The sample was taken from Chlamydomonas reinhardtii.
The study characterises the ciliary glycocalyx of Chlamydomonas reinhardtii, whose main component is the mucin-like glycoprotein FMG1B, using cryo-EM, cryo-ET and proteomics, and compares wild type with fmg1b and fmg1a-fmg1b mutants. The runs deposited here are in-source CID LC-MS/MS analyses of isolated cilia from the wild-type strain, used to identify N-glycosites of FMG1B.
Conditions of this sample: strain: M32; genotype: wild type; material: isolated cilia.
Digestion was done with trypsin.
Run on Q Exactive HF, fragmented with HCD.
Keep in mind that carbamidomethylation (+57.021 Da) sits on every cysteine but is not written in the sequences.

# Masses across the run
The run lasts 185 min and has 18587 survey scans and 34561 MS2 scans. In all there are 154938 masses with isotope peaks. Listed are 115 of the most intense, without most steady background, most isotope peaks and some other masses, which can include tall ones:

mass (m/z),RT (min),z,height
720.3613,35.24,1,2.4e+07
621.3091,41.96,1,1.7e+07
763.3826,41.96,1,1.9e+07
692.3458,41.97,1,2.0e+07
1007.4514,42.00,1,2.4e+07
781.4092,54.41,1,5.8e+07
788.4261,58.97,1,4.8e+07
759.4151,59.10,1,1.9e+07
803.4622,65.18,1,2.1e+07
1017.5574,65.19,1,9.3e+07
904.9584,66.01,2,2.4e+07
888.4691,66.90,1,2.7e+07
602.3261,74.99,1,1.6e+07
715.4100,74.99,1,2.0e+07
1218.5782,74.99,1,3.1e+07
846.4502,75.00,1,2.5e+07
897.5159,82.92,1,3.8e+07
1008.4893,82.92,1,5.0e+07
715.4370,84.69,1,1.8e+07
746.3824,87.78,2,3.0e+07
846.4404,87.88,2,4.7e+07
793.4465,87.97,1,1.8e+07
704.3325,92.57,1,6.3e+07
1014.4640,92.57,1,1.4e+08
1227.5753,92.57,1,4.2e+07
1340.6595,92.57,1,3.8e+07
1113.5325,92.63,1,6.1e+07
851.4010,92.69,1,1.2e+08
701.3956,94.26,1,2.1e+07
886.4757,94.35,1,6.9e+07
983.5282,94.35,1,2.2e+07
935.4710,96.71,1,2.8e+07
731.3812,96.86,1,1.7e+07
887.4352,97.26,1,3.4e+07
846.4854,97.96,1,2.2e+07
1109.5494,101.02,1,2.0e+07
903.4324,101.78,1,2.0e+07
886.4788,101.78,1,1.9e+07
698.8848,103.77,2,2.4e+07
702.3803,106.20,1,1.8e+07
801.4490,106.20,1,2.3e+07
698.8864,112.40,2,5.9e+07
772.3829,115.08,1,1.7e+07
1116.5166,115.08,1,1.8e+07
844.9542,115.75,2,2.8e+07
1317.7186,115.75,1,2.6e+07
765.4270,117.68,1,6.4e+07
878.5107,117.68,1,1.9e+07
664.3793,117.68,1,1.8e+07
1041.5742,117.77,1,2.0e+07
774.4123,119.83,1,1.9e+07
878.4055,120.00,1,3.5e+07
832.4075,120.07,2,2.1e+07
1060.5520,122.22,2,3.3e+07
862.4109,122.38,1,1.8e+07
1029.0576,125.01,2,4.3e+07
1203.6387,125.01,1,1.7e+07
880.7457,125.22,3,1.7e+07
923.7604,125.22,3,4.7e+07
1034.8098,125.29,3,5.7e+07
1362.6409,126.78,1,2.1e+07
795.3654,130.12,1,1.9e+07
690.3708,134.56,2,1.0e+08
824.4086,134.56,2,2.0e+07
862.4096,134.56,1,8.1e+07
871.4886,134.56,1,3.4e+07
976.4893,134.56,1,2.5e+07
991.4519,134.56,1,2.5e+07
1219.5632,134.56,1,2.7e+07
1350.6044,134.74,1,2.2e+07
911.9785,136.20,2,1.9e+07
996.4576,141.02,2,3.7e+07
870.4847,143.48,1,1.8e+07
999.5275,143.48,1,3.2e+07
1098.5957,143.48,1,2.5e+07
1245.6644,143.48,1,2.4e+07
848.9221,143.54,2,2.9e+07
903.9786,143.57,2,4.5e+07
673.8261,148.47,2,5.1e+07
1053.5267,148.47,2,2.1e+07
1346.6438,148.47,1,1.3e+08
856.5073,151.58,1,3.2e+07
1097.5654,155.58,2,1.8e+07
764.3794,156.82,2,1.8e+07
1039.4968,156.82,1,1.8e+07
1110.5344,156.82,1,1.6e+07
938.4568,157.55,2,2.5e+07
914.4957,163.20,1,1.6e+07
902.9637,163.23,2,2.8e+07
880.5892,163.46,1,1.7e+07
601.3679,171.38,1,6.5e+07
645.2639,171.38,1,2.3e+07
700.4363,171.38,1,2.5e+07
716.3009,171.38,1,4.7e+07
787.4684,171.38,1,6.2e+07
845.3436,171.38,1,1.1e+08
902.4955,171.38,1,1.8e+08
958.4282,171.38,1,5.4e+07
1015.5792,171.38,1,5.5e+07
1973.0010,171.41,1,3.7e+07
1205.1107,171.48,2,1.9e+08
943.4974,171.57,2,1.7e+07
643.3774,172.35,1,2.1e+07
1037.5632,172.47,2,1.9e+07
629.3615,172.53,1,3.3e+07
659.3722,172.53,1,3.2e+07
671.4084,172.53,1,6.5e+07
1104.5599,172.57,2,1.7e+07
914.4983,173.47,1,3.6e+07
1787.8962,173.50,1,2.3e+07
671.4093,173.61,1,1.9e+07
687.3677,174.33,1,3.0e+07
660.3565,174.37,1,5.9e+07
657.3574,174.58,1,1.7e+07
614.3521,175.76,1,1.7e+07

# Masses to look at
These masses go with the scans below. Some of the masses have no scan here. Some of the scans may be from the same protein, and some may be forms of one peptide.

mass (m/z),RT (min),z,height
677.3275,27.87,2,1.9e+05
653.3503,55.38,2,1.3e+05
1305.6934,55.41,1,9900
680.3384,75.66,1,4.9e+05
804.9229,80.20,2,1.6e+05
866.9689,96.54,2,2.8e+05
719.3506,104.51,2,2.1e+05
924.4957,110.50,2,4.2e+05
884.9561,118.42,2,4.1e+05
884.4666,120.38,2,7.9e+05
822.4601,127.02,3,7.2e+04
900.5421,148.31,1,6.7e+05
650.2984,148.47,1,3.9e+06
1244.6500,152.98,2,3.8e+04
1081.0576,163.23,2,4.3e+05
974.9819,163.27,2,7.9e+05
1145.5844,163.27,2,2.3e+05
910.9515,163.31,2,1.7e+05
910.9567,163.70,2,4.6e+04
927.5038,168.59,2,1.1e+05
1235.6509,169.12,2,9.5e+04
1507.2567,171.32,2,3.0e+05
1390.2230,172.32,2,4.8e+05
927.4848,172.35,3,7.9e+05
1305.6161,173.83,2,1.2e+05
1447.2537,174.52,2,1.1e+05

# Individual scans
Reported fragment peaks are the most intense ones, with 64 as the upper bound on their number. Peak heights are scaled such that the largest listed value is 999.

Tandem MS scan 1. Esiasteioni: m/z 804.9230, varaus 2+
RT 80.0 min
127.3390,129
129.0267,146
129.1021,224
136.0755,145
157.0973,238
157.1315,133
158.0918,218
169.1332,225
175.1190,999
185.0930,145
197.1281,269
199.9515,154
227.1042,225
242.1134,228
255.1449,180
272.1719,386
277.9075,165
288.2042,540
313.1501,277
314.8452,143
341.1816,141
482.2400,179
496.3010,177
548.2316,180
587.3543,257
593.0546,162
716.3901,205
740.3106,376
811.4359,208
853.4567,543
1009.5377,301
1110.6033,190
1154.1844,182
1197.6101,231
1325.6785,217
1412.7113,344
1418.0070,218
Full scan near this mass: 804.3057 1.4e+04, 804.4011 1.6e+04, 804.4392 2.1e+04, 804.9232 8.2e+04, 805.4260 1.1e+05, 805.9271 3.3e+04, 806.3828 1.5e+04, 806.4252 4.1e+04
Peak assignments:
175.1190: y1
288.2042: y2
496.3010: y4
811.4359: y7
1412.7113: y13
197.1281: b2
158.0918: y1-NH3
169.1332: a2
Candidates:
#1 VPESAQSVSLDAHIR (confidence 0.90)
Source protein: Uncharacterized protein (CHLRE_06g308000v5, A0A2K3DRH4)

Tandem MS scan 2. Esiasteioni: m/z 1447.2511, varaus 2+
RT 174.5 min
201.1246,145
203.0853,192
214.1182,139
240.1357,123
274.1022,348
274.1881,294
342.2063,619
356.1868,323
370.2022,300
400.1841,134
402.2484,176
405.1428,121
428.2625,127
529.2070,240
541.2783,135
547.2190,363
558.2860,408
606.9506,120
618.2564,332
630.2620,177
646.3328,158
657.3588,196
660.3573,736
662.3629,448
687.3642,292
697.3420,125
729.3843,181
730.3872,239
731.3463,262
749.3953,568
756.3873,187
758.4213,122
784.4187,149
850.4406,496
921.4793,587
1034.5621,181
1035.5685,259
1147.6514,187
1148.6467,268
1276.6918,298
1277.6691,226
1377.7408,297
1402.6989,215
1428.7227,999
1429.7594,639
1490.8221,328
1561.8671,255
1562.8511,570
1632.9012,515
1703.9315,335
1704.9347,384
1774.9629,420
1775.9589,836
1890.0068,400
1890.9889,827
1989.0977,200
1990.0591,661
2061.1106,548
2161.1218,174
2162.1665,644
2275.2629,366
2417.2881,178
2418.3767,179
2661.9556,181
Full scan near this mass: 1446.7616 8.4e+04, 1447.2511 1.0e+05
Peak assignments:
274.1881: y2
402.2484: y4
662.3629: y6
749.3953: y7
850.4406: y8
921.4793: y9
1034.5621: y10
1147.6514: y11
1276.6918: y12
1377.7408: y13
1490.8221: y14
1561.8671: y15
1632.9012: y16
1703.9315: y17
1774.9629: y18
1890.0068: y19
1989.0977: y20
2161.1218: y22
274.1022: b3
405.1428: b4
547.2190: b6
618.2564: b7
731.3463: b8
529.2070: b6-H2O
214.1182: internal-AAA
1035.5685: y10 13C
1148.6467: y11 13C
1704.9347: y17 13C
1775.9589: y18 13C
Candidates:
#1 SDAMAAALTAVDAAAALTELLATSPYGAVR isolated at M+2 (confidence 0.99)
Source protein: Uncharacterized protein (CHLRE_14g624900v5, A8IUF4)

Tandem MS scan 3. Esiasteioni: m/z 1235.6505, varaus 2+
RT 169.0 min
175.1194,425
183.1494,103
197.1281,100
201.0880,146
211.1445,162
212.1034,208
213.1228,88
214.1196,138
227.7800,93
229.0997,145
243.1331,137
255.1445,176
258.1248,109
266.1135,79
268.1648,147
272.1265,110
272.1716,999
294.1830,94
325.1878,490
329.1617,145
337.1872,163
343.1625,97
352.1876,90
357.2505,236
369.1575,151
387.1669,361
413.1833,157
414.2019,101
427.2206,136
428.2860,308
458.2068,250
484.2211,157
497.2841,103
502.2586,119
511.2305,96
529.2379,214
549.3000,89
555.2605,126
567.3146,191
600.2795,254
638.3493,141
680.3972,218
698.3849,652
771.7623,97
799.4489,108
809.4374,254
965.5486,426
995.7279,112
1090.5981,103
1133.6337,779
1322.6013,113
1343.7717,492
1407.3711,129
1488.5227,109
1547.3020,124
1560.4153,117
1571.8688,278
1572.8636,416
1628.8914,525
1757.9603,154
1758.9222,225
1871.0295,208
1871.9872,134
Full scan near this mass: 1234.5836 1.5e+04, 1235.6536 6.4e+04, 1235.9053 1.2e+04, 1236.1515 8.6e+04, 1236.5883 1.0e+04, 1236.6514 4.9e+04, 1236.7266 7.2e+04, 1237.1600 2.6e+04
Peak assignments:
175.1194: y1
272.1716: y2
502.2586: y4
698.3849: y6
965.5486: y9
1133.6337: y11
1343.7717: y13
1571.8688: y15
1628.8914: y16
1871.0295: y18
201.0880: b2
387.1669: b3
458.2068: b4
529.2379: b5
600.2795: b6
255.1445: y2-NH3
369.1575: b3-H2O
511.2305: b5-H2O
183.1494: internal-PL-CO
197.1281: internal-VP
211.1445: internal-PL
214.1196: internal-AAA
229.0997: internal-PM
243.1331: internal-LE
258.1248: internal-WA
268.1648: internal-PAV
329.1617: internal-WAA
337.1872: internal-PAPA
427.2206: internal-PVTE
1572.8636: y15 13C
Candidates:
#1 AEWAAALEGPMPLPAPAVPVTEPR (confidence 0.99)
Source protein: Uncharacterized protein (CHLRE_14g624900v5, A8IUF4)

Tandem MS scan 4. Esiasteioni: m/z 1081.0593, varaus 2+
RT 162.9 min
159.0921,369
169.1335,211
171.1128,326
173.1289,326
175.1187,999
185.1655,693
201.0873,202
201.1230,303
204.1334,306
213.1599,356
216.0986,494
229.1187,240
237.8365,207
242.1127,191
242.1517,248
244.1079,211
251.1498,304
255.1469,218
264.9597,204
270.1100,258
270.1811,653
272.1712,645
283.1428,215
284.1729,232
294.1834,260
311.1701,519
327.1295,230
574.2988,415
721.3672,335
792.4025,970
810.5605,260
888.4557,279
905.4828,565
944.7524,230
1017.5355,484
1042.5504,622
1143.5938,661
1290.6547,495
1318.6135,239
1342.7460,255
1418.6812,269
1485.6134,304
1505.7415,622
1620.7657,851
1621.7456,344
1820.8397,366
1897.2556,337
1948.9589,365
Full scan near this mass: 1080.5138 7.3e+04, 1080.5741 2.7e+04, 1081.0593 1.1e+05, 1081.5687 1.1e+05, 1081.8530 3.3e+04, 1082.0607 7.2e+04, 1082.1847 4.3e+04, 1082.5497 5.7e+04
Peak assignments:
175.1187: y1
272.1712: y2
574.2988: y5
721.3672: y6
792.4025: y7
905.4828: y8
1042.5504: y9
1143.5938: y10
1290.6547: y11
1505.7415: y13
1620.7657: y14
1948.9589: y18
213.1599: b2
270.1811: b3
255.1469: y2-NH3
888.4557: y8-NH3
185.1655: a2
171.1128: internal-IG
173.1289: internal-SI-CO
201.1230: internal-SI
216.0986: internal-SQ
229.1187: internal-ID
242.1517: internal-IGA
251.1498: internal-HL
Candidates:
#1 VIGASIDSQFTHLAFSNTPR (confidence 0.99)
Source protein: Peroxiredoxin (CHLRE_02g114600v5, A8I2V3)

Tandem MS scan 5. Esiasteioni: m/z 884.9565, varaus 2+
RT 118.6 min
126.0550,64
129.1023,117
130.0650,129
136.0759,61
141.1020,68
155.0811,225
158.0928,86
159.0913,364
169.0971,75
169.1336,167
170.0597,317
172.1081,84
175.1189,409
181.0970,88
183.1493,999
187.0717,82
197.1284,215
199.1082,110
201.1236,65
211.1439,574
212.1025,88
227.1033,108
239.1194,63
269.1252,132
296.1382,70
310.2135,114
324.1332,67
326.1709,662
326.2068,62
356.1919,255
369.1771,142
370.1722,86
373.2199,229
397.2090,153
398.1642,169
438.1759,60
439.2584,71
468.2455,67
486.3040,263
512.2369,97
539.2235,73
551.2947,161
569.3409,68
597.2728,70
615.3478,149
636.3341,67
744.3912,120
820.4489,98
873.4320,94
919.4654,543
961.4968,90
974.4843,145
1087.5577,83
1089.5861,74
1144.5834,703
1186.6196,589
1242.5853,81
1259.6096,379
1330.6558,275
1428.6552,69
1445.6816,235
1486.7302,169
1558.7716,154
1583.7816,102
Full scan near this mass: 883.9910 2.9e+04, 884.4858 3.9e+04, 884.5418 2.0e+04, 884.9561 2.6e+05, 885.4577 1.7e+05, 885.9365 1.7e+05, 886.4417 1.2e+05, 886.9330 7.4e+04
Peak assignments:
175.1189: y1
373.2199: y3
486.3040: y4
615.3478: y5
744.3912: y6
873.4320: y7
974.4843: y8
1087.5577: y9
1144.5834: y10
1259.6096: y11
1330.6558: y12
1445.6816: y13
1558.7716: y14
211.1439: b2
439.2584: b4
158.0928: y1-NH3
356.1919: y3-NH3
1242.5853: y11-NH3
1428.6552: y13-NH3
183.1493: a2
181.0970: internal-PT-H2O
187.0717: internal-DA
199.1082: internal-PT
326.1709: internal-PLD
397.2090: internal-PLDA
512.2369: internal-PLDAN[+0.9840]
Candidates:
#1 LPLDAN[+0.9840]GLTEEELPTR (confidence 0.99)
Source protein: Uncharacterized protein (CHLRE_14g624900v5, A8IUF4)

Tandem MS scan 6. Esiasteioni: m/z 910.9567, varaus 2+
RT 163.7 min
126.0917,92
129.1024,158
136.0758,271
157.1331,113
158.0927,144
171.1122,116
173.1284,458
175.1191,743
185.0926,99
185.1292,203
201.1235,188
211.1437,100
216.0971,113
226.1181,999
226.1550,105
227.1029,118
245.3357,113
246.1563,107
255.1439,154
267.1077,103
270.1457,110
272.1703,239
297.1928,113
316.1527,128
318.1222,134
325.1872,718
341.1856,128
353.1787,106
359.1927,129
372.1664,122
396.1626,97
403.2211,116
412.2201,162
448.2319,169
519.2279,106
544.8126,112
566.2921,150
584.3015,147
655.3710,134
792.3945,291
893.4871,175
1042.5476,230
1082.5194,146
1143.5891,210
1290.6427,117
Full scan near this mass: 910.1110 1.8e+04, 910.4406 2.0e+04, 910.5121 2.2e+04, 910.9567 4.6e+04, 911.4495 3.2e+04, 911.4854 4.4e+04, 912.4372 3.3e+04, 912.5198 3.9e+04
Compared with scan 4, this peptide measures about 340.21 Da lighter. The peaks in common include that scan's y1, y2, y7, y9, y10 and y11.
Peak assignments:
175.1191: y1
272.1703: y2
792.3945: y7
1042.5476: y9
1143.5891: y10
1290.6427: y11
201.1235: b2
316.1527: b3
158.0927: y1-NH3
255.1439: y2-NH3
1082.5194: b10-H2O
173.1284: a2
Candidates:
#1 SIDSQFTHLAFSNTPR (confidence 0.99)
Source protein: Peroxiredoxin (CHLRE_02g114600v5, A8I2V3)

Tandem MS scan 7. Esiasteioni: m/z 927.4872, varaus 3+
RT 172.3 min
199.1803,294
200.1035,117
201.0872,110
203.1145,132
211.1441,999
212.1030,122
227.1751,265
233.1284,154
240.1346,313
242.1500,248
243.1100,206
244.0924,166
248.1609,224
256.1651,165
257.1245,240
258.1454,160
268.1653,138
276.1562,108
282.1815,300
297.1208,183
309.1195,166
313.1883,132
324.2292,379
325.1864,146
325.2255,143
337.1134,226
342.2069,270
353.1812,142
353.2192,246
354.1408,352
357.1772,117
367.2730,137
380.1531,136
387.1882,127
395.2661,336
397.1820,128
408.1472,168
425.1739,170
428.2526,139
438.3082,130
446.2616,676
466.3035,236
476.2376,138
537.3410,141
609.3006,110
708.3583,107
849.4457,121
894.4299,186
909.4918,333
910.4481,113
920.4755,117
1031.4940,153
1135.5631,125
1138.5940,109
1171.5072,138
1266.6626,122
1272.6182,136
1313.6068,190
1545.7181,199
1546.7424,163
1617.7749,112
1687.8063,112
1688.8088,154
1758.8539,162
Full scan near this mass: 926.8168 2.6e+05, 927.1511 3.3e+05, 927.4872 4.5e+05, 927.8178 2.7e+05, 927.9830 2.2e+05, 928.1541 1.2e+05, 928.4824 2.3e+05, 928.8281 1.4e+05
Peak assignments:
248.1609: y2
446.2616: y4
708.3583: y6
894.4299: y7
1031.4940: y8
1545.7181: y13
1687.8063: y15
1758.8539: y16
428.2526: y4-H2O
297.1208: b3-NH3
354.1408: b4-NH3
425.1739: b5-NH3
609.3006: b7-NH3
200.1035: internal-AAG
240.1346: internal-AAP
242.1500: internal-GAL
256.1651: internal-ALA
257.1245: internal-QGA
282.1815: internal-APL
313.1883: internal-GALA
324.2292: internal-PLI
353.2192: internal-LAAP
357.1772: internal-QDL
395.2661: internal-APLI
466.3035: internal-PLIAA
537.3410: internal-PLIAAA
1688.8088: y15 13C
Candidates:
#1 ANQGALAAPLIAAAGQDLTHWFDPTTK isolated at M+2 (confidence 0.70)
#2 AN[+0.9840]QGALAAPLIAAAGQDLTHWFDPTTK isolated at M+1 (confidence 0.15)
The 1 Da shift has two readings: isotope or deamidation.
Source protein: Cytochrome b5 domain-containing protein 1 (CHLRE_09g403200v5, A0A2K3DCN8)

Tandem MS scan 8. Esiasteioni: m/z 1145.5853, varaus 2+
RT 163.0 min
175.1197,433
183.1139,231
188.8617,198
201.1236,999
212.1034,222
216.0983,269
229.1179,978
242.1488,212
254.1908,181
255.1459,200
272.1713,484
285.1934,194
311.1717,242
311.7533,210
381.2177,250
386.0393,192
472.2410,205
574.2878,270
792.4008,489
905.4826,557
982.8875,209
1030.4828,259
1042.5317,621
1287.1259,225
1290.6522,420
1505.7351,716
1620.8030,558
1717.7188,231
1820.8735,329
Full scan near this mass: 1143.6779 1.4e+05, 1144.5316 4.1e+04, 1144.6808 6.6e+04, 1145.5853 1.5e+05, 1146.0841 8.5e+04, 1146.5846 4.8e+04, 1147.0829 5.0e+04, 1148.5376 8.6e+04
Relative to scan 4, this peptide measures about 129.05 Da heavier. The peaks in common include scan 4's y1, y2, y5, y7, y8, y9, y11 and y13.
Peak assignments:
175.1197: y1
272.1713: y2
574.2878: y5
792.4008: y7
905.4826: y8
1042.5317: y9
1290.6522: y11
1505.7351: y13
1620.8030: y14
1820.8735: y16
229.1179: b2
255.1459: y2-NH3
381.2177: b4-H2O
201.1236: a2
216.0983: internal-SQ
242.1488: internal-IGA
Candidates:
#1 EVIGASIDSQFTHLAFSNTPR (confidence 0.99)
Source protein: Peroxiredoxin (CHLRE_02g114600v5, A8I2V3)

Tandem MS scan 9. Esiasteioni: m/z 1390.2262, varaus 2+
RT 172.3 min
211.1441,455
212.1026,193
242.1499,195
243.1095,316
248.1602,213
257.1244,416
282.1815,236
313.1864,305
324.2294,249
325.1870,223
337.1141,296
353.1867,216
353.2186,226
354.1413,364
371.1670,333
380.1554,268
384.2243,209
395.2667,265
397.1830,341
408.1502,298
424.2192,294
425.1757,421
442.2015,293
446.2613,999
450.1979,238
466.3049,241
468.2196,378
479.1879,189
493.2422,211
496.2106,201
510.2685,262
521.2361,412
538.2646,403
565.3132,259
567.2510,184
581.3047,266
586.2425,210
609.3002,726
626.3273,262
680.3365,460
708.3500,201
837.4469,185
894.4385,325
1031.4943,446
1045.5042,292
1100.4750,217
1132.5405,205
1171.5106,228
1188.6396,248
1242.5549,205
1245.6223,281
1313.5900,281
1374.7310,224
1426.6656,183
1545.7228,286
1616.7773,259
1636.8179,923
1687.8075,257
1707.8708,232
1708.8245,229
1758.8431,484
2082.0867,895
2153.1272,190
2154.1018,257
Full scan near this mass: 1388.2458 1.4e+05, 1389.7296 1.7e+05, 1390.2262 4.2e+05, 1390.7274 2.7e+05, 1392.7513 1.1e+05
Peak assignments:
248.1602: y2
446.2613: y4
708.3500: y6
894.4385: y7
1031.4943: y8
1132.5405: y9
1245.6223: y10
1545.7228: y13
1616.7773: y14
1687.8075: y15
1758.8431: y16
2082.0867: y19
2153.1272: y20
371.1670: b4
442.2015: b5
626.3273: b7
354.1413: b4-NH3
425.1757: b5-NH3
538.2646: b6-NH3
609.3002: b7-NH3
680.3365: b8-NH3
211.1441: internal-PL
242.1499: internal-GAL
243.1095: internal-NQ
257.1244: internal-QGA
282.1815: internal-APL
313.1864: internal-GALA
324.2294: internal-PLI
353.2186: internal-LAAP
395.2667: internal-APLI
466.3049: internal-PLIAA
586.2425: internal-HWFD
Candidates:
#1 ANQGALAAPLIAAAGQDLTHWFDPTTK isolated at M+1 (confidence 0.95)
Source protein: Cytochrome b5 domain-containing protein 1 (CHLRE_09g403200v5, A0A2K3DCN8)

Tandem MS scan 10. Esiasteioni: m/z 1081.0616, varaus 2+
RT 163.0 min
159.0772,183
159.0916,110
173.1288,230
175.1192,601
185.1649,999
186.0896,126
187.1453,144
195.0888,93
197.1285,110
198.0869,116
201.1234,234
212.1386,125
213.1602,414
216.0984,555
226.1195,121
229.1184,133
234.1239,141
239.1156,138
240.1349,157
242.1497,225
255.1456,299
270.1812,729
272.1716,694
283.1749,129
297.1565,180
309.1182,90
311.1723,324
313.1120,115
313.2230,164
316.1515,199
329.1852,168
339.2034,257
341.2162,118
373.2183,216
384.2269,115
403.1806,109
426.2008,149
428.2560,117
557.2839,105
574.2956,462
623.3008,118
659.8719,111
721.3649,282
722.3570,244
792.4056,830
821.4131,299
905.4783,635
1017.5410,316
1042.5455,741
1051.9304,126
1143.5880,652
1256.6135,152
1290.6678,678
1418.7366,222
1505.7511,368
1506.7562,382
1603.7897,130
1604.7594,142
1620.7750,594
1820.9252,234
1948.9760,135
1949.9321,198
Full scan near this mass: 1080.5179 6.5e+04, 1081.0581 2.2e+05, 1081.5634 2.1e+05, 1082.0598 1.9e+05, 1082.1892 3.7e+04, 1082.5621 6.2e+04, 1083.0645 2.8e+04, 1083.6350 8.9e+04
Same precursor as scan 4 and at about the same time. Shared peaks include scan 4's y7, y8, y9, y10, y11, y13, y14 and y18.
Peak assignments:
175.1192: y1
272.1716: y2
373.2183: y3
574.2956: y5
721.3649: y6
792.4056: y7
905.4783: y8
1042.5455: y9
1143.5880: y10
1290.6678: y11
1418.7366: y12
1505.7511: y13
1620.7750: y14
1820.9252: y16
1948.9760: y18
213.1602: b2
270.1812: b3
341.2162: b4
428.2560: b5
1256.6135: b12
255.1456: y2-NH3
185.1649: a2
313.2230: a4
159.0772: internal-AS
173.1288: internal-SI-CO
198.0869: internal-SQ-H2O
201.1234: internal-SI
216.0984: internal-SQ
229.1184: internal-ID
239.1156: internal-TH
242.1497: internal-IGA
316.1515: internal-SID
329.1852: internal-IGAS
403.1806: internal-SIDS
1506.7562: y13 13C
Candidates:
#1 VIGASIDSQFTHLAFSNTPR (confidence 0.99)
Source protein: Peroxiredoxin (CHLRE_02g114600v5, A8I2V3)

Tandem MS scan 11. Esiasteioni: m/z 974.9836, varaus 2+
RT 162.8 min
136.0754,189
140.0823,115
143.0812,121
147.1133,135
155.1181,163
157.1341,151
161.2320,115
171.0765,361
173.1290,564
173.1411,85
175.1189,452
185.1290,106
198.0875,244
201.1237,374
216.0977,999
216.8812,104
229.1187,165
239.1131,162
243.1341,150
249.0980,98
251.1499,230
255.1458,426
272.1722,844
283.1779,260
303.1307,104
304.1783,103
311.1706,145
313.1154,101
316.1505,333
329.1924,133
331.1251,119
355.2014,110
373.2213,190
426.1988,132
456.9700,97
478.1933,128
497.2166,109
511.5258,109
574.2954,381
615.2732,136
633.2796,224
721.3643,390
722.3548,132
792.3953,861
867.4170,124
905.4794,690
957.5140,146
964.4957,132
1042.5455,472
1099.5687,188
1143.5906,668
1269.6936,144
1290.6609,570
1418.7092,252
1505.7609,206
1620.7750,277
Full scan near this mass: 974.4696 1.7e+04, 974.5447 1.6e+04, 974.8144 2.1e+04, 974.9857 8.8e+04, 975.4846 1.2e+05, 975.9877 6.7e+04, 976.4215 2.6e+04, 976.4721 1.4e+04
Against scan 6, the neutral mass is about 128.05 Da heavier. Recurring here: that scan's y1, y2, y7, y9, y10 and y11.
Peak assignments:
175.1189: y1
272.1722: y2
373.2213: y3
574.2954: y5
721.3643: y6
792.3953: y7
905.4794: y8
1042.5455: y9
1143.5906: y10
1290.6609: y11
1418.7092: y12
1505.7609: y13
1620.7750: y14
216.0977: b3
255.1458: y2-NH3
198.0875: b3-H2O
311.1706: b4-H2O
426.1988: b5-H2O
157.1341: internal-LA-CO
173.1290: internal-SI-CO
185.1290: internal-LA
201.1237: internal-SI
229.1187: internal-ID
239.1131: internal-TH
251.1499: internal-HL
303.1307: internal-SNT
313.1154: internal-DSQ-H2O
316.1505: internal-SID
331.1251: internal-DSQ
478.1933: internal-DSQF
Candidates:
#1 GASIDSQFTHLAFSNTPR (confidence 0.99)
Source protein: Peroxiredoxin (CHLRE_02g114600v5, A8I2V3)

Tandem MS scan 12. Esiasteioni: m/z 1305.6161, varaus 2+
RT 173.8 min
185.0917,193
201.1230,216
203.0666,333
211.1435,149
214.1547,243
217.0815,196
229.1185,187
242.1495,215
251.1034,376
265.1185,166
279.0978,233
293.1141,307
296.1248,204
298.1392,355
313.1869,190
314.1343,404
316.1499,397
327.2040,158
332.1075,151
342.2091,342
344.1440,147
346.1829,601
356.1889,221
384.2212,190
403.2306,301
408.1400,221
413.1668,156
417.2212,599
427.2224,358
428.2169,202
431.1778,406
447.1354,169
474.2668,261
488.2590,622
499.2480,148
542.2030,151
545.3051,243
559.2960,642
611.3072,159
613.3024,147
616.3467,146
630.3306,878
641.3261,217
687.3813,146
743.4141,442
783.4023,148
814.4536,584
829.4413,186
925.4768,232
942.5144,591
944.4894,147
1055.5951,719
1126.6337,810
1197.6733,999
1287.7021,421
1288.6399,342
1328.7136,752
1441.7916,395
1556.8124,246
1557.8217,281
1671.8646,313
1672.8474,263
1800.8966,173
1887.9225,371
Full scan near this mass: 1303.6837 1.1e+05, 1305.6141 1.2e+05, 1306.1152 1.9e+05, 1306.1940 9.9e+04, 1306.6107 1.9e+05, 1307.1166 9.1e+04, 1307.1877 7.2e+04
Peak assignments:
346.1829: y4
417.2212: y5
488.2590: y6
559.2960: y7
630.3306: y8
743.4141: y9
814.4536: y10
942.5144: y11
1055.5951: y12
1126.6337: y13
1197.6733: y14
1328.7136: y15
1441.7916: y16
1556.8124: y17
1671.8646: y18
1800.8966: y19
1887.9225: y20
203.0666: b2
316.1499: b3
431.1778: b4
613.3024: y8-NH3
925.4768: y11-NH3
298.1392: b3-H2O
413.1668: b4-H2O
201.1230: internal-SL
214.1547: internal-LQ-CO
217.0815: internal-ES
229.1185: internal-LD
242.1495: internal-LQ
251.1034: internal-DY-CO
265.1185: internal-YE-CO
279.0978: internal-DY
293.1141: internal-YE
313.1869: internal-ALQ
327.2040: internal-ALAA
332.1075: internal-SED
344.1440: internal-DDL
408.1400: internal-DYE
447.1354: internal-SEDD
1557.8217: y17 13C
Candidates:
#1 DSLDYESEDDLMAALQALAAAAGGGR (confidence 0.99)
Source protein: Uncharacterized protein (CHLRE_11g482001v5, A0A2K3D8S7)

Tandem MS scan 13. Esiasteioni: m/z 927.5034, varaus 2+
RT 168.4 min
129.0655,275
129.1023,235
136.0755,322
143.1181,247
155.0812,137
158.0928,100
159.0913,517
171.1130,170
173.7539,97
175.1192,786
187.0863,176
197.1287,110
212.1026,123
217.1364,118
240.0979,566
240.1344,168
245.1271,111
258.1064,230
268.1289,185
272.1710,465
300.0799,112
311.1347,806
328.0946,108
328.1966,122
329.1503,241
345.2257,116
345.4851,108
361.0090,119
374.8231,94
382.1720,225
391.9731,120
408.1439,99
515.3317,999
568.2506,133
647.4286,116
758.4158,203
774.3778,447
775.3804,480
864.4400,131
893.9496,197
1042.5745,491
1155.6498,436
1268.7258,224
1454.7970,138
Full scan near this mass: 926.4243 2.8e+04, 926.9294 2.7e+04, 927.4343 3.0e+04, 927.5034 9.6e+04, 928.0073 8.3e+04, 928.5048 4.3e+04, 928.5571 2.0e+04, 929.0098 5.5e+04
Peak assignments:
175.1192: y1
345.2257: y3
515.3317: y5
758.4158: y8
1042.5745: y11
1155.6498: y12
1268.7258: y13
1454.7970: y14
258.1064: b2
329.1503: b3
158.0928: y1-NH3
328.1966: y3-NH3
240.0979: b2-H2O
311.1347: b3-H2O
382.1720: b4-H2O
568.2506: b5-H2O
129.0655: internal-AG
143.1181: internal-LG-CO
171.1130: internal-LG
159.0913: Imm-W
Candidates:
#1 EQAAWLLGNIAGDGIGLR (confidence 0.99)
Source protein: Importin subunit alpha (CHLRE_04g224650v5, A0A2K3DUH7)

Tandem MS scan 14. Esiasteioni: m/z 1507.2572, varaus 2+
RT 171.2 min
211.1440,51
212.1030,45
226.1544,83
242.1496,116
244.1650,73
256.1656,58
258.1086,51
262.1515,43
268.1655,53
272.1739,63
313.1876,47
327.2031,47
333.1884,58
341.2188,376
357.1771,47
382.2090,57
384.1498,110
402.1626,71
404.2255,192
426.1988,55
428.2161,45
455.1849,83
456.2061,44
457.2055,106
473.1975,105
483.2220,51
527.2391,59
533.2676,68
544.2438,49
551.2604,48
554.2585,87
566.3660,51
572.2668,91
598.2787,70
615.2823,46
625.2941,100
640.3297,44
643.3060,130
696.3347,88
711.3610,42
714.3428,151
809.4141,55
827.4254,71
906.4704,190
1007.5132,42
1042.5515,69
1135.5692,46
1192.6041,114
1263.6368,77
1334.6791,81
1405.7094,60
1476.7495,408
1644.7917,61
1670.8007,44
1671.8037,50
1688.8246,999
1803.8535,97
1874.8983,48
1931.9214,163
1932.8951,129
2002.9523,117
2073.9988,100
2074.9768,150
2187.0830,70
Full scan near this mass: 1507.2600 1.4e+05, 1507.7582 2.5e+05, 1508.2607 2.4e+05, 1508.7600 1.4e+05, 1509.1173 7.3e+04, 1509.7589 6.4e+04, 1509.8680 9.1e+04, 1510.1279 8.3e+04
Peak assignments:
262.1515: y2
333.1884: y3
404.2255: y4
533.2676: y5
696.3347: y6
809.4141: y7
906.4704: y8
1007.5132: y9
1135.5692: y11
1192.6041: y12
1263.6368: y13
1334.6791: y14
1405.7094: y15
1476.7495: y16
1688.8246: y18
1803.8535: y19
1874.8983: y20
1931.9214: y21
2002.9523: y22
2073.9988: y23
2187.0830: y24
402.1626: b5
473.1975: b6
572.2668: b7
643.3060: b8
714.3428: b9
827.4254: b10
1670.8007: y18-H2O
1671.8037: y18-NH3
384.1498: b5-H2O
455.1849: b6-H2O
554.2585: b7-H2O
625.2941: b8-H2O
211.1440: internal-PL
242.1496: internal-AVA
256.1656: internal-AAL
258.1086: internal-ADA
313.1876: internal-AVAA
357.1771: internal-ADAV
426.1988: internal-PDAAA
Candidates:
#1 AGSADAVAALLAAGADPDAAAAGGATPLYEAASR (confidence 0.99)
Source protein: Uncharacterized protein (CHLRE_11g482001v5, A0A2K3D8S7)

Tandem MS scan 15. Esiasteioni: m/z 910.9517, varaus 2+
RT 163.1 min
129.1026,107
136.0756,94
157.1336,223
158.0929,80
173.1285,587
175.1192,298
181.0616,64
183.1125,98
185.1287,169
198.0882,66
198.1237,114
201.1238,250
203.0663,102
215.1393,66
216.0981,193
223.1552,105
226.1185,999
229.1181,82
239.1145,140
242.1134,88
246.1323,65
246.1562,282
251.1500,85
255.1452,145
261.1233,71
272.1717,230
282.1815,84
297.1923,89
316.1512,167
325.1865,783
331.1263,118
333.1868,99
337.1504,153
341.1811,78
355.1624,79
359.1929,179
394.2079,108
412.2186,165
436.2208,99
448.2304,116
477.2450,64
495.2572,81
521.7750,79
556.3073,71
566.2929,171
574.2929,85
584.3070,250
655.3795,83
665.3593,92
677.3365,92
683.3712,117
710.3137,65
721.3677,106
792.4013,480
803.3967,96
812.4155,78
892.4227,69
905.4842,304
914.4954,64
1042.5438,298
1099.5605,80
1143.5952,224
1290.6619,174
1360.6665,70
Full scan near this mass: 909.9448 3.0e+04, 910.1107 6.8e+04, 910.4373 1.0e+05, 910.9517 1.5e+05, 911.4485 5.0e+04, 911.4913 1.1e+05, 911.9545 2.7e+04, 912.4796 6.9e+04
The same precursor as scan 6. The peaks in common include that scan's b2, b3, y1, y2, y7, y9, y10 and y11.
Peak assignments:
175.1192: y1
272.1717: y2
574.2929: y5
721.3677: y6
792.4013: y7
905.4842: y8
1042.5438: y9
521.7750: y9++
1143.5952: y10
1290.6619: y11
201.1238: b2
316.1512: b3
158.0929: y1-NH3
255.1452: y2-NH3
183.1125: b2-H2O
173.1285: a2
331.1263: internal-DSQ
Candidates:
#1 SIDSQFTHLAFSNTPR (confidence 0.99)
Source protein: Peroxiredoxin (CHLRE_02g114600v5, A8I2V3)

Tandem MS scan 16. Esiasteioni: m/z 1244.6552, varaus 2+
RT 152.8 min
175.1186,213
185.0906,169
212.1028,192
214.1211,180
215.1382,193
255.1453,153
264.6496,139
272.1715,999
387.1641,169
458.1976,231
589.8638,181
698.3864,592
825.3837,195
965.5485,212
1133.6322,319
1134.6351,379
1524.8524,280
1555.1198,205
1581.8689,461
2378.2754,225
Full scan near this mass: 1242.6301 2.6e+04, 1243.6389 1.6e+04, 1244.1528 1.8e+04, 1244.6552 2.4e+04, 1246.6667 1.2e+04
Peak assignments:
175.1186: y1
272.1715: y2
698.3864: y6
965.5485: y9
1133.6322: y11
387.1641: b3
458.1976: b4
255.1453: y2-NH3
1134.6351: y11 13C
Candidates:
#1 AEWAAALEGPM[+15.9949]PLPAPAVPVTEPR isolated at M+2 (confidence 0.90)
Source protein: Uncharacterized protein (CHLRE_14g624900v5, A8IUF4)

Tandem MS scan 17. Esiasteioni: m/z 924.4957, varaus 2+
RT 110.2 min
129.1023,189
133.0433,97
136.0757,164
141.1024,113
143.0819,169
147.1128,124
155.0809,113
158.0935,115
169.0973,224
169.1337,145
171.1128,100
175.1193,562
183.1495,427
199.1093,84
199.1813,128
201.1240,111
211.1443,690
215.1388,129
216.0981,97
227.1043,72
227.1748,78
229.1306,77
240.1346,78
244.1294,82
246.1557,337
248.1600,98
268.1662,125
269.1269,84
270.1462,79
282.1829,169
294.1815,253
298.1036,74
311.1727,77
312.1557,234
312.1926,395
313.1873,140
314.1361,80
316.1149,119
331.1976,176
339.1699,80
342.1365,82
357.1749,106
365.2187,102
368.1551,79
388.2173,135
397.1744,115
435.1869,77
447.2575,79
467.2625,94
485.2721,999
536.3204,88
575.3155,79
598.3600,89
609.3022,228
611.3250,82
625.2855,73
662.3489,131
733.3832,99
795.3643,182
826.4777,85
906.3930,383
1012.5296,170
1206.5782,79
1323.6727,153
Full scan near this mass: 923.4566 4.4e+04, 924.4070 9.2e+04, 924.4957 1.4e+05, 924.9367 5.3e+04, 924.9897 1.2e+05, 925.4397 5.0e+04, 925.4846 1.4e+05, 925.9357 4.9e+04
Peak assignments:
147.1128: y1
331.1976: y3
388.2173: y4
485.2721: y5
598.3600: y6
1012.5296: y10
1323.6727: y13
662.3489: y13++
143.0819: b2
311.1727: b4
129.1023: y1-H2O
313.1873: y3-H2O
467.2625: y5-H2O
240.1346: internal-AAP
268.1662: internal-LPG
282.1829: internal-APL
294.1815: internal-PLT-H2O
312.1557: internal-PVD
312.1926: internal-PLT
314.1361: internal-PES
365.2187: internal-LPGP
625.2855: internal-PVDPES
Candidates:
#1 AAAPLTPVDPESTLPGPSK (confidence 0.99)
Source protein: Uncharacterized protein (CHLRE_14g624900v5, A8IUF4)

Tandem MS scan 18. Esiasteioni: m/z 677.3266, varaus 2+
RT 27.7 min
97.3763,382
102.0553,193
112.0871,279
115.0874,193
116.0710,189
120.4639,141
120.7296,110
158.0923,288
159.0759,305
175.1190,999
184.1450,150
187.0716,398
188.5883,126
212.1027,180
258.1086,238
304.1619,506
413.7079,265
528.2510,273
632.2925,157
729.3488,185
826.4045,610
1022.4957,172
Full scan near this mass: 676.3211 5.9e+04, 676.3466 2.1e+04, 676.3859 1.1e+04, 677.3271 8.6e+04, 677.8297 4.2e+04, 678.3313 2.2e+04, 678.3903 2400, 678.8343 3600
Peak assignments:
175.1190: y1
304.1619: y2
729.3488: y7
826.4045: y8
413.7079: y8++
187.0716: b2
258.1086: b3
528.2510: b5
158.0923: y1-NH3
159.0759: a2
102.0553: Imm-E
112.0871: Imm-R-NH3
Candidates:
#1 GEANRPPAGAEER (confidence 0.99)
Source protein: Uncharacterized protein (CHLRE_11g482001v5, A0A2K3D8S7)

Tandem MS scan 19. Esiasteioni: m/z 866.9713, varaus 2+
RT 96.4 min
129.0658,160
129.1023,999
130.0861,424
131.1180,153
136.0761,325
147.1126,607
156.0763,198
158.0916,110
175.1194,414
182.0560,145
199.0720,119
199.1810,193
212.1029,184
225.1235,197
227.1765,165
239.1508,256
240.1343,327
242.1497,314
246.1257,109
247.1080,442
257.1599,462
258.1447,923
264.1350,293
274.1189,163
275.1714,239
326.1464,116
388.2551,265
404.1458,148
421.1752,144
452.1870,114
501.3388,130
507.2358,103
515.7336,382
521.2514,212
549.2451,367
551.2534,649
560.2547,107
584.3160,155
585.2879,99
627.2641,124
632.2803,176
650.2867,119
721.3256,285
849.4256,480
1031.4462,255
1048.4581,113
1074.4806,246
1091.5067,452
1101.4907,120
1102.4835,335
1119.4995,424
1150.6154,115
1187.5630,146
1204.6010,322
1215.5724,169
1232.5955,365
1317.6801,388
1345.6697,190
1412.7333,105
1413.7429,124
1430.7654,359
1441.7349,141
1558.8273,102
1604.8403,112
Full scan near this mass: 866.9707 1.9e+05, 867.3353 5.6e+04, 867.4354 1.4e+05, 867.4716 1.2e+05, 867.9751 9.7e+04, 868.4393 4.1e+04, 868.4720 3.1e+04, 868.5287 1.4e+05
Peak assignments:
147.1126: y1
275.1714: y2
388.2551: y3
501.3388: y4
1604.8403: y13
421.1752: b3
1048.4581: b8
1119.4995: b9
560.2547: b9++
1232.5955: b10
1345.6697: b11
129.1023: y1-H2O
130.0861: y1-NH3
257.1599: y2-H2O
258.1447: y2-NH3
274.1189: b2-H2O
404.1458: b3-NH3
1031.4462: b8-NH3
515.7336: b8-H2O++
1101.4907: b9-H2O
1102.4835: b9-NH3
551.2534: b9-H2O++
1215.5724: b10-NH3
1441.7349: b12-NH3
264.1350: a2
1091.5067: a9
1204.6010: a10
1317.6801: a11
199.1810: internal-IL-CO
227.1765: internal-IL
242.1497: internal-LQ
136.0761: Imm-Y
Candidates:
#1 QYEIDRENAILLQK (confidence 0.99)
Source protein: Uncharacterized protein (CHLRE_12g484900v5, A0A2K3D1R4)

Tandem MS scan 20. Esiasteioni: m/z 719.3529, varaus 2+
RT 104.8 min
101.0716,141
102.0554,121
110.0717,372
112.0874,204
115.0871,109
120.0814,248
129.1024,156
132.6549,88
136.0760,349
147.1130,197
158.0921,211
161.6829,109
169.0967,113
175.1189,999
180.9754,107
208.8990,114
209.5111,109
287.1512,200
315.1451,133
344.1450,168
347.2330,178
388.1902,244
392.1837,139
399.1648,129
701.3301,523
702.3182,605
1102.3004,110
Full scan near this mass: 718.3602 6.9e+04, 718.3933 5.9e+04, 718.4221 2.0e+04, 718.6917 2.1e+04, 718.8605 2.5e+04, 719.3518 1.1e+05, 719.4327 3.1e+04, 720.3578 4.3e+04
Peak assignments: no assignments
Candidates: no confident match

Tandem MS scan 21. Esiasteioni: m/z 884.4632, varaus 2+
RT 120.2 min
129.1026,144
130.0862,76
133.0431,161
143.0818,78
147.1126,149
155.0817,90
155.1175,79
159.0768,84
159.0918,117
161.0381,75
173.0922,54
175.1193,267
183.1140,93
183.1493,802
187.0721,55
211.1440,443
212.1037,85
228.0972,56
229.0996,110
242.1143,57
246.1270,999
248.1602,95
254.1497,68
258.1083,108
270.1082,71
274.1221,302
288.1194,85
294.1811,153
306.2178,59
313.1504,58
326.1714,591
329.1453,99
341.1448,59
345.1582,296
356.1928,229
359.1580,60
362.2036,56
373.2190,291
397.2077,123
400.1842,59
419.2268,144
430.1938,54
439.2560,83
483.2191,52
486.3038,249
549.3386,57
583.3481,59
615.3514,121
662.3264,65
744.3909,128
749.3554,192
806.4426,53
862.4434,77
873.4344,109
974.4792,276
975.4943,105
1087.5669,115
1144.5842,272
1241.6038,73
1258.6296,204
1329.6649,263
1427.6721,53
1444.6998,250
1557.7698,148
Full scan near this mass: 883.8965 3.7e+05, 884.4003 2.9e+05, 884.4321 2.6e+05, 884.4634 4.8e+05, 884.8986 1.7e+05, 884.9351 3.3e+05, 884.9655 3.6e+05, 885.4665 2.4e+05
Against scan 5, the neutral mass is about 0.99 Da lighter. The peaks in common include scan 5's y3, y4, y5, y6, y7, y8, y9 and y10. Moved by the same mass: that scan's y11 to 1258.6296, y12 to 1329.6649, y13 to 1444.6998, y14 to 1557.7698.
Peak assignments:
175.1193: y1
373.2190: y3
486.3038: y4
615.3514: y5
744.3909: y6
873.4344: y7
974.4792: y8
1087.5669: y9
1144.5842: y10
1258.6296: y11
1329.6649: y12
1444.6998: y13
1557.7698: y14
211.1440: b2
439.2560: b4
356.1928: y3-NH3
1241.6038: y11-NH3
1427.6721: y13-NH3
306.2178: b3-H2O
183.1493: a2
159.0768: internal-DA-CO
187.0721: internal-DA
326.1714: internal-PLD
397.2077: internal-PLDA
Candidates:
#1 LPLDANGLTEEELPTR (confidence 0.99)
Source protein: Uncharacterized protein (CHLRE_14g624900v5, A8IUF4)

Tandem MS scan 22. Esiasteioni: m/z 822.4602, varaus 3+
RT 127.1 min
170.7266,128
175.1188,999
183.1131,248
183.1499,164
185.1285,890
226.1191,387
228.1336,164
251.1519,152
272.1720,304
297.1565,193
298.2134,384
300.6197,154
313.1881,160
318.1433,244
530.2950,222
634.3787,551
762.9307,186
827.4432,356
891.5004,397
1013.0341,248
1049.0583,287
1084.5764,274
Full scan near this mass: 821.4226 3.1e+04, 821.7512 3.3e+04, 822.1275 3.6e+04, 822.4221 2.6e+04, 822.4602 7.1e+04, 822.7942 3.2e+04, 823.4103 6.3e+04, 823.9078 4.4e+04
Peak assignments:
175.1188: y1
634.3787: y12++
762.9307: y15++
827.4432: y16++
891.5004: y17++
1013.0341: y20++
185.1285: b2
298.2134: b3
313.1881: internal-LAAG
Candidates:
#1 ALLAAGADKEAADADRLTPLALAAR isolated at M+1 (confidence 0.90)
Source protein: Uncharacterized protein (CHLRE_11g482001v5, A0A2K3D8S7)

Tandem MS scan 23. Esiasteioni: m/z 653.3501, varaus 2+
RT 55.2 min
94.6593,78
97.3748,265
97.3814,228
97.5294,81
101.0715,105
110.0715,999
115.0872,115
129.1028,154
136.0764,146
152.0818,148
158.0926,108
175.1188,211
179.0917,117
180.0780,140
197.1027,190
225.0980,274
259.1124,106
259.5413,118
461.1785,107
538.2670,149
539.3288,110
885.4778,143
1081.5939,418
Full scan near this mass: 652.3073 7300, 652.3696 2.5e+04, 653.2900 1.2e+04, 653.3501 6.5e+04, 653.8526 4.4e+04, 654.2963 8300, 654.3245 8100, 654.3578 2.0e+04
Peak assignments:
175.1188: y1
539.3288: y5
885.4778: y9
1081.5939: y11
225.0980: b2
158.0926: y1-NH3
197.1027: a2
110.0715: Imm-H
Candidates:
#1 HSPVTSSAPGPLR (confidence 0.90)
Source protein: Uncharacterized protein (CHLRE_12g484900v5, A0A2K3D1R4)

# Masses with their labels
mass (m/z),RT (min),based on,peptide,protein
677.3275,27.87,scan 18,GEANRPPAGAEER,Uncharacterized protein (A0A2K3D8S7)
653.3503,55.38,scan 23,HSPVTSSAPGPLR,Uncharacterized protein (A0A2K3D1R4)
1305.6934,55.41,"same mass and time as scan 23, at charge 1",HSPVTSSAPGPLR,Uncharacterized protein (A0A2K3D1R4)
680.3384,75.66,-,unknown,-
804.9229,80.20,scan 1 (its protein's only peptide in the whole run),VPESAQSVSLDAHIR,Uncharacterized protein (A0A2K3DRH4) (rests on one peptide)
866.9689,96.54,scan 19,QYEIDRENAILLQK,Uncharacterized protein (A0A2K3D1R4)
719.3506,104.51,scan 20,unknown,-
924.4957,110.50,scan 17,AAAPLTPVDPESTLPGPSK,Uncharacterized protein (A8IUF4)
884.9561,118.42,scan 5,LPLDAN[+0.9840]GLTEEELPTR,Uncharacterized protein (A8IUF4)
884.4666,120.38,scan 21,LPLDANGLTEEELPTR,Uncharacterized protein (A8IUF4)
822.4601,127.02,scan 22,ALLAAGADKEAADADRLTPLALAAR isolated at M+1,Uncharacterized protein (A0A2K3D8S7)
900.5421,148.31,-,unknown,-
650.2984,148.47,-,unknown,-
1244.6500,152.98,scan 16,AEWAAALEGPM[+15.9949]PLPAPAVPVTEPR isolated at M+2,Uncharacterized protein (A8IUF4)
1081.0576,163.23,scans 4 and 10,VIGASIDSQFTHLAFSNTPR,Peroxiredoxin (A8I2V3)
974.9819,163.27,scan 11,GASIDSQFTHLAFSNTPR,Peroxiredoxin (A8I2V3)
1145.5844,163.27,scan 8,EVIGASIDSQFTHLAFSNTPR,Peroxiredoxin (A8I2V3)
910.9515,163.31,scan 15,SIDSQFTHLAFSNTPR,Peroxiredoxin (A8I2V3)
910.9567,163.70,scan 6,SIDSQFTHLAFSNTPR,Peroxiredoxin (A8I2V3)
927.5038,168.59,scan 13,EQAAWLLGNIAGDGIGLR,Importin subunit alpha (A0A2K3DUH7)
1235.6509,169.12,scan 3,AEWAAALEGPMPLPAPAVPVTEPR,Uncharacterized protein (A8IUF4)
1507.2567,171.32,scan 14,AGSADAVAALLAAGADPDAAAAGGATPLYEAASR,Uncharacterized protein (A0A2K3D8S7)
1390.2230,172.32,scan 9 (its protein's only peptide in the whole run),ANQGALAAPLIAAAGQDLTHWFDPTTK isolated at M+1,Cytochrome b5 domain-containing protein 1 (A0A2K3DCN8) (rests on one peptide)
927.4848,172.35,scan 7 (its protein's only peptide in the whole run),ANQGALAAPLIAAAGQDLTHWFDPTTK isolated at M+2 (uncertain),Cytochrome b5 domain-containing protein 1 (A0A2K3DCN8) (rests on one peptide)
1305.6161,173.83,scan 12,DSLDYESEDDLMAALQALAAAAGGGR,Uncharacterized protein (A0A2K3D8S7)
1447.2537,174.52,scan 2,SDAMAAALTAVDAAAALTELLATSPYGAVR isolated at M+2,Uncharacterized protein (A8IUF4)

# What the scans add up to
- Scans 2, 3, 5, 16, 17 and 21: 4 peptides of Uncharacterized protein (CHLRE_14g624900v5, A8IUF4). These scans cover residues 157-175, 236-265, 444-467 and 698-713 of its 794 residues.
- Scans 4, 6, 8, 10, 11 and 15: 4 peptides of Peroxiredoxin (CHLRE_02g114600v5, A8I2V3). These scans cover residues 68-88 of its 198 residues.
- Scans 12, 14, 18 and 22: 4 peptides of Uncharacterized protein (CHLRE_11g482001v5, A0A2K3D8S7). These scans cover residues 591-603, 665-690, 756-789 and 937-961 of its 1101 residues.
- Scans 19 and 23: 2 peptides of Uncharacterized protein (CHLRE_12g484900v5, A0A2K3D1R4). These scans cover residues 64-77 and 235-247 of its 547 residues.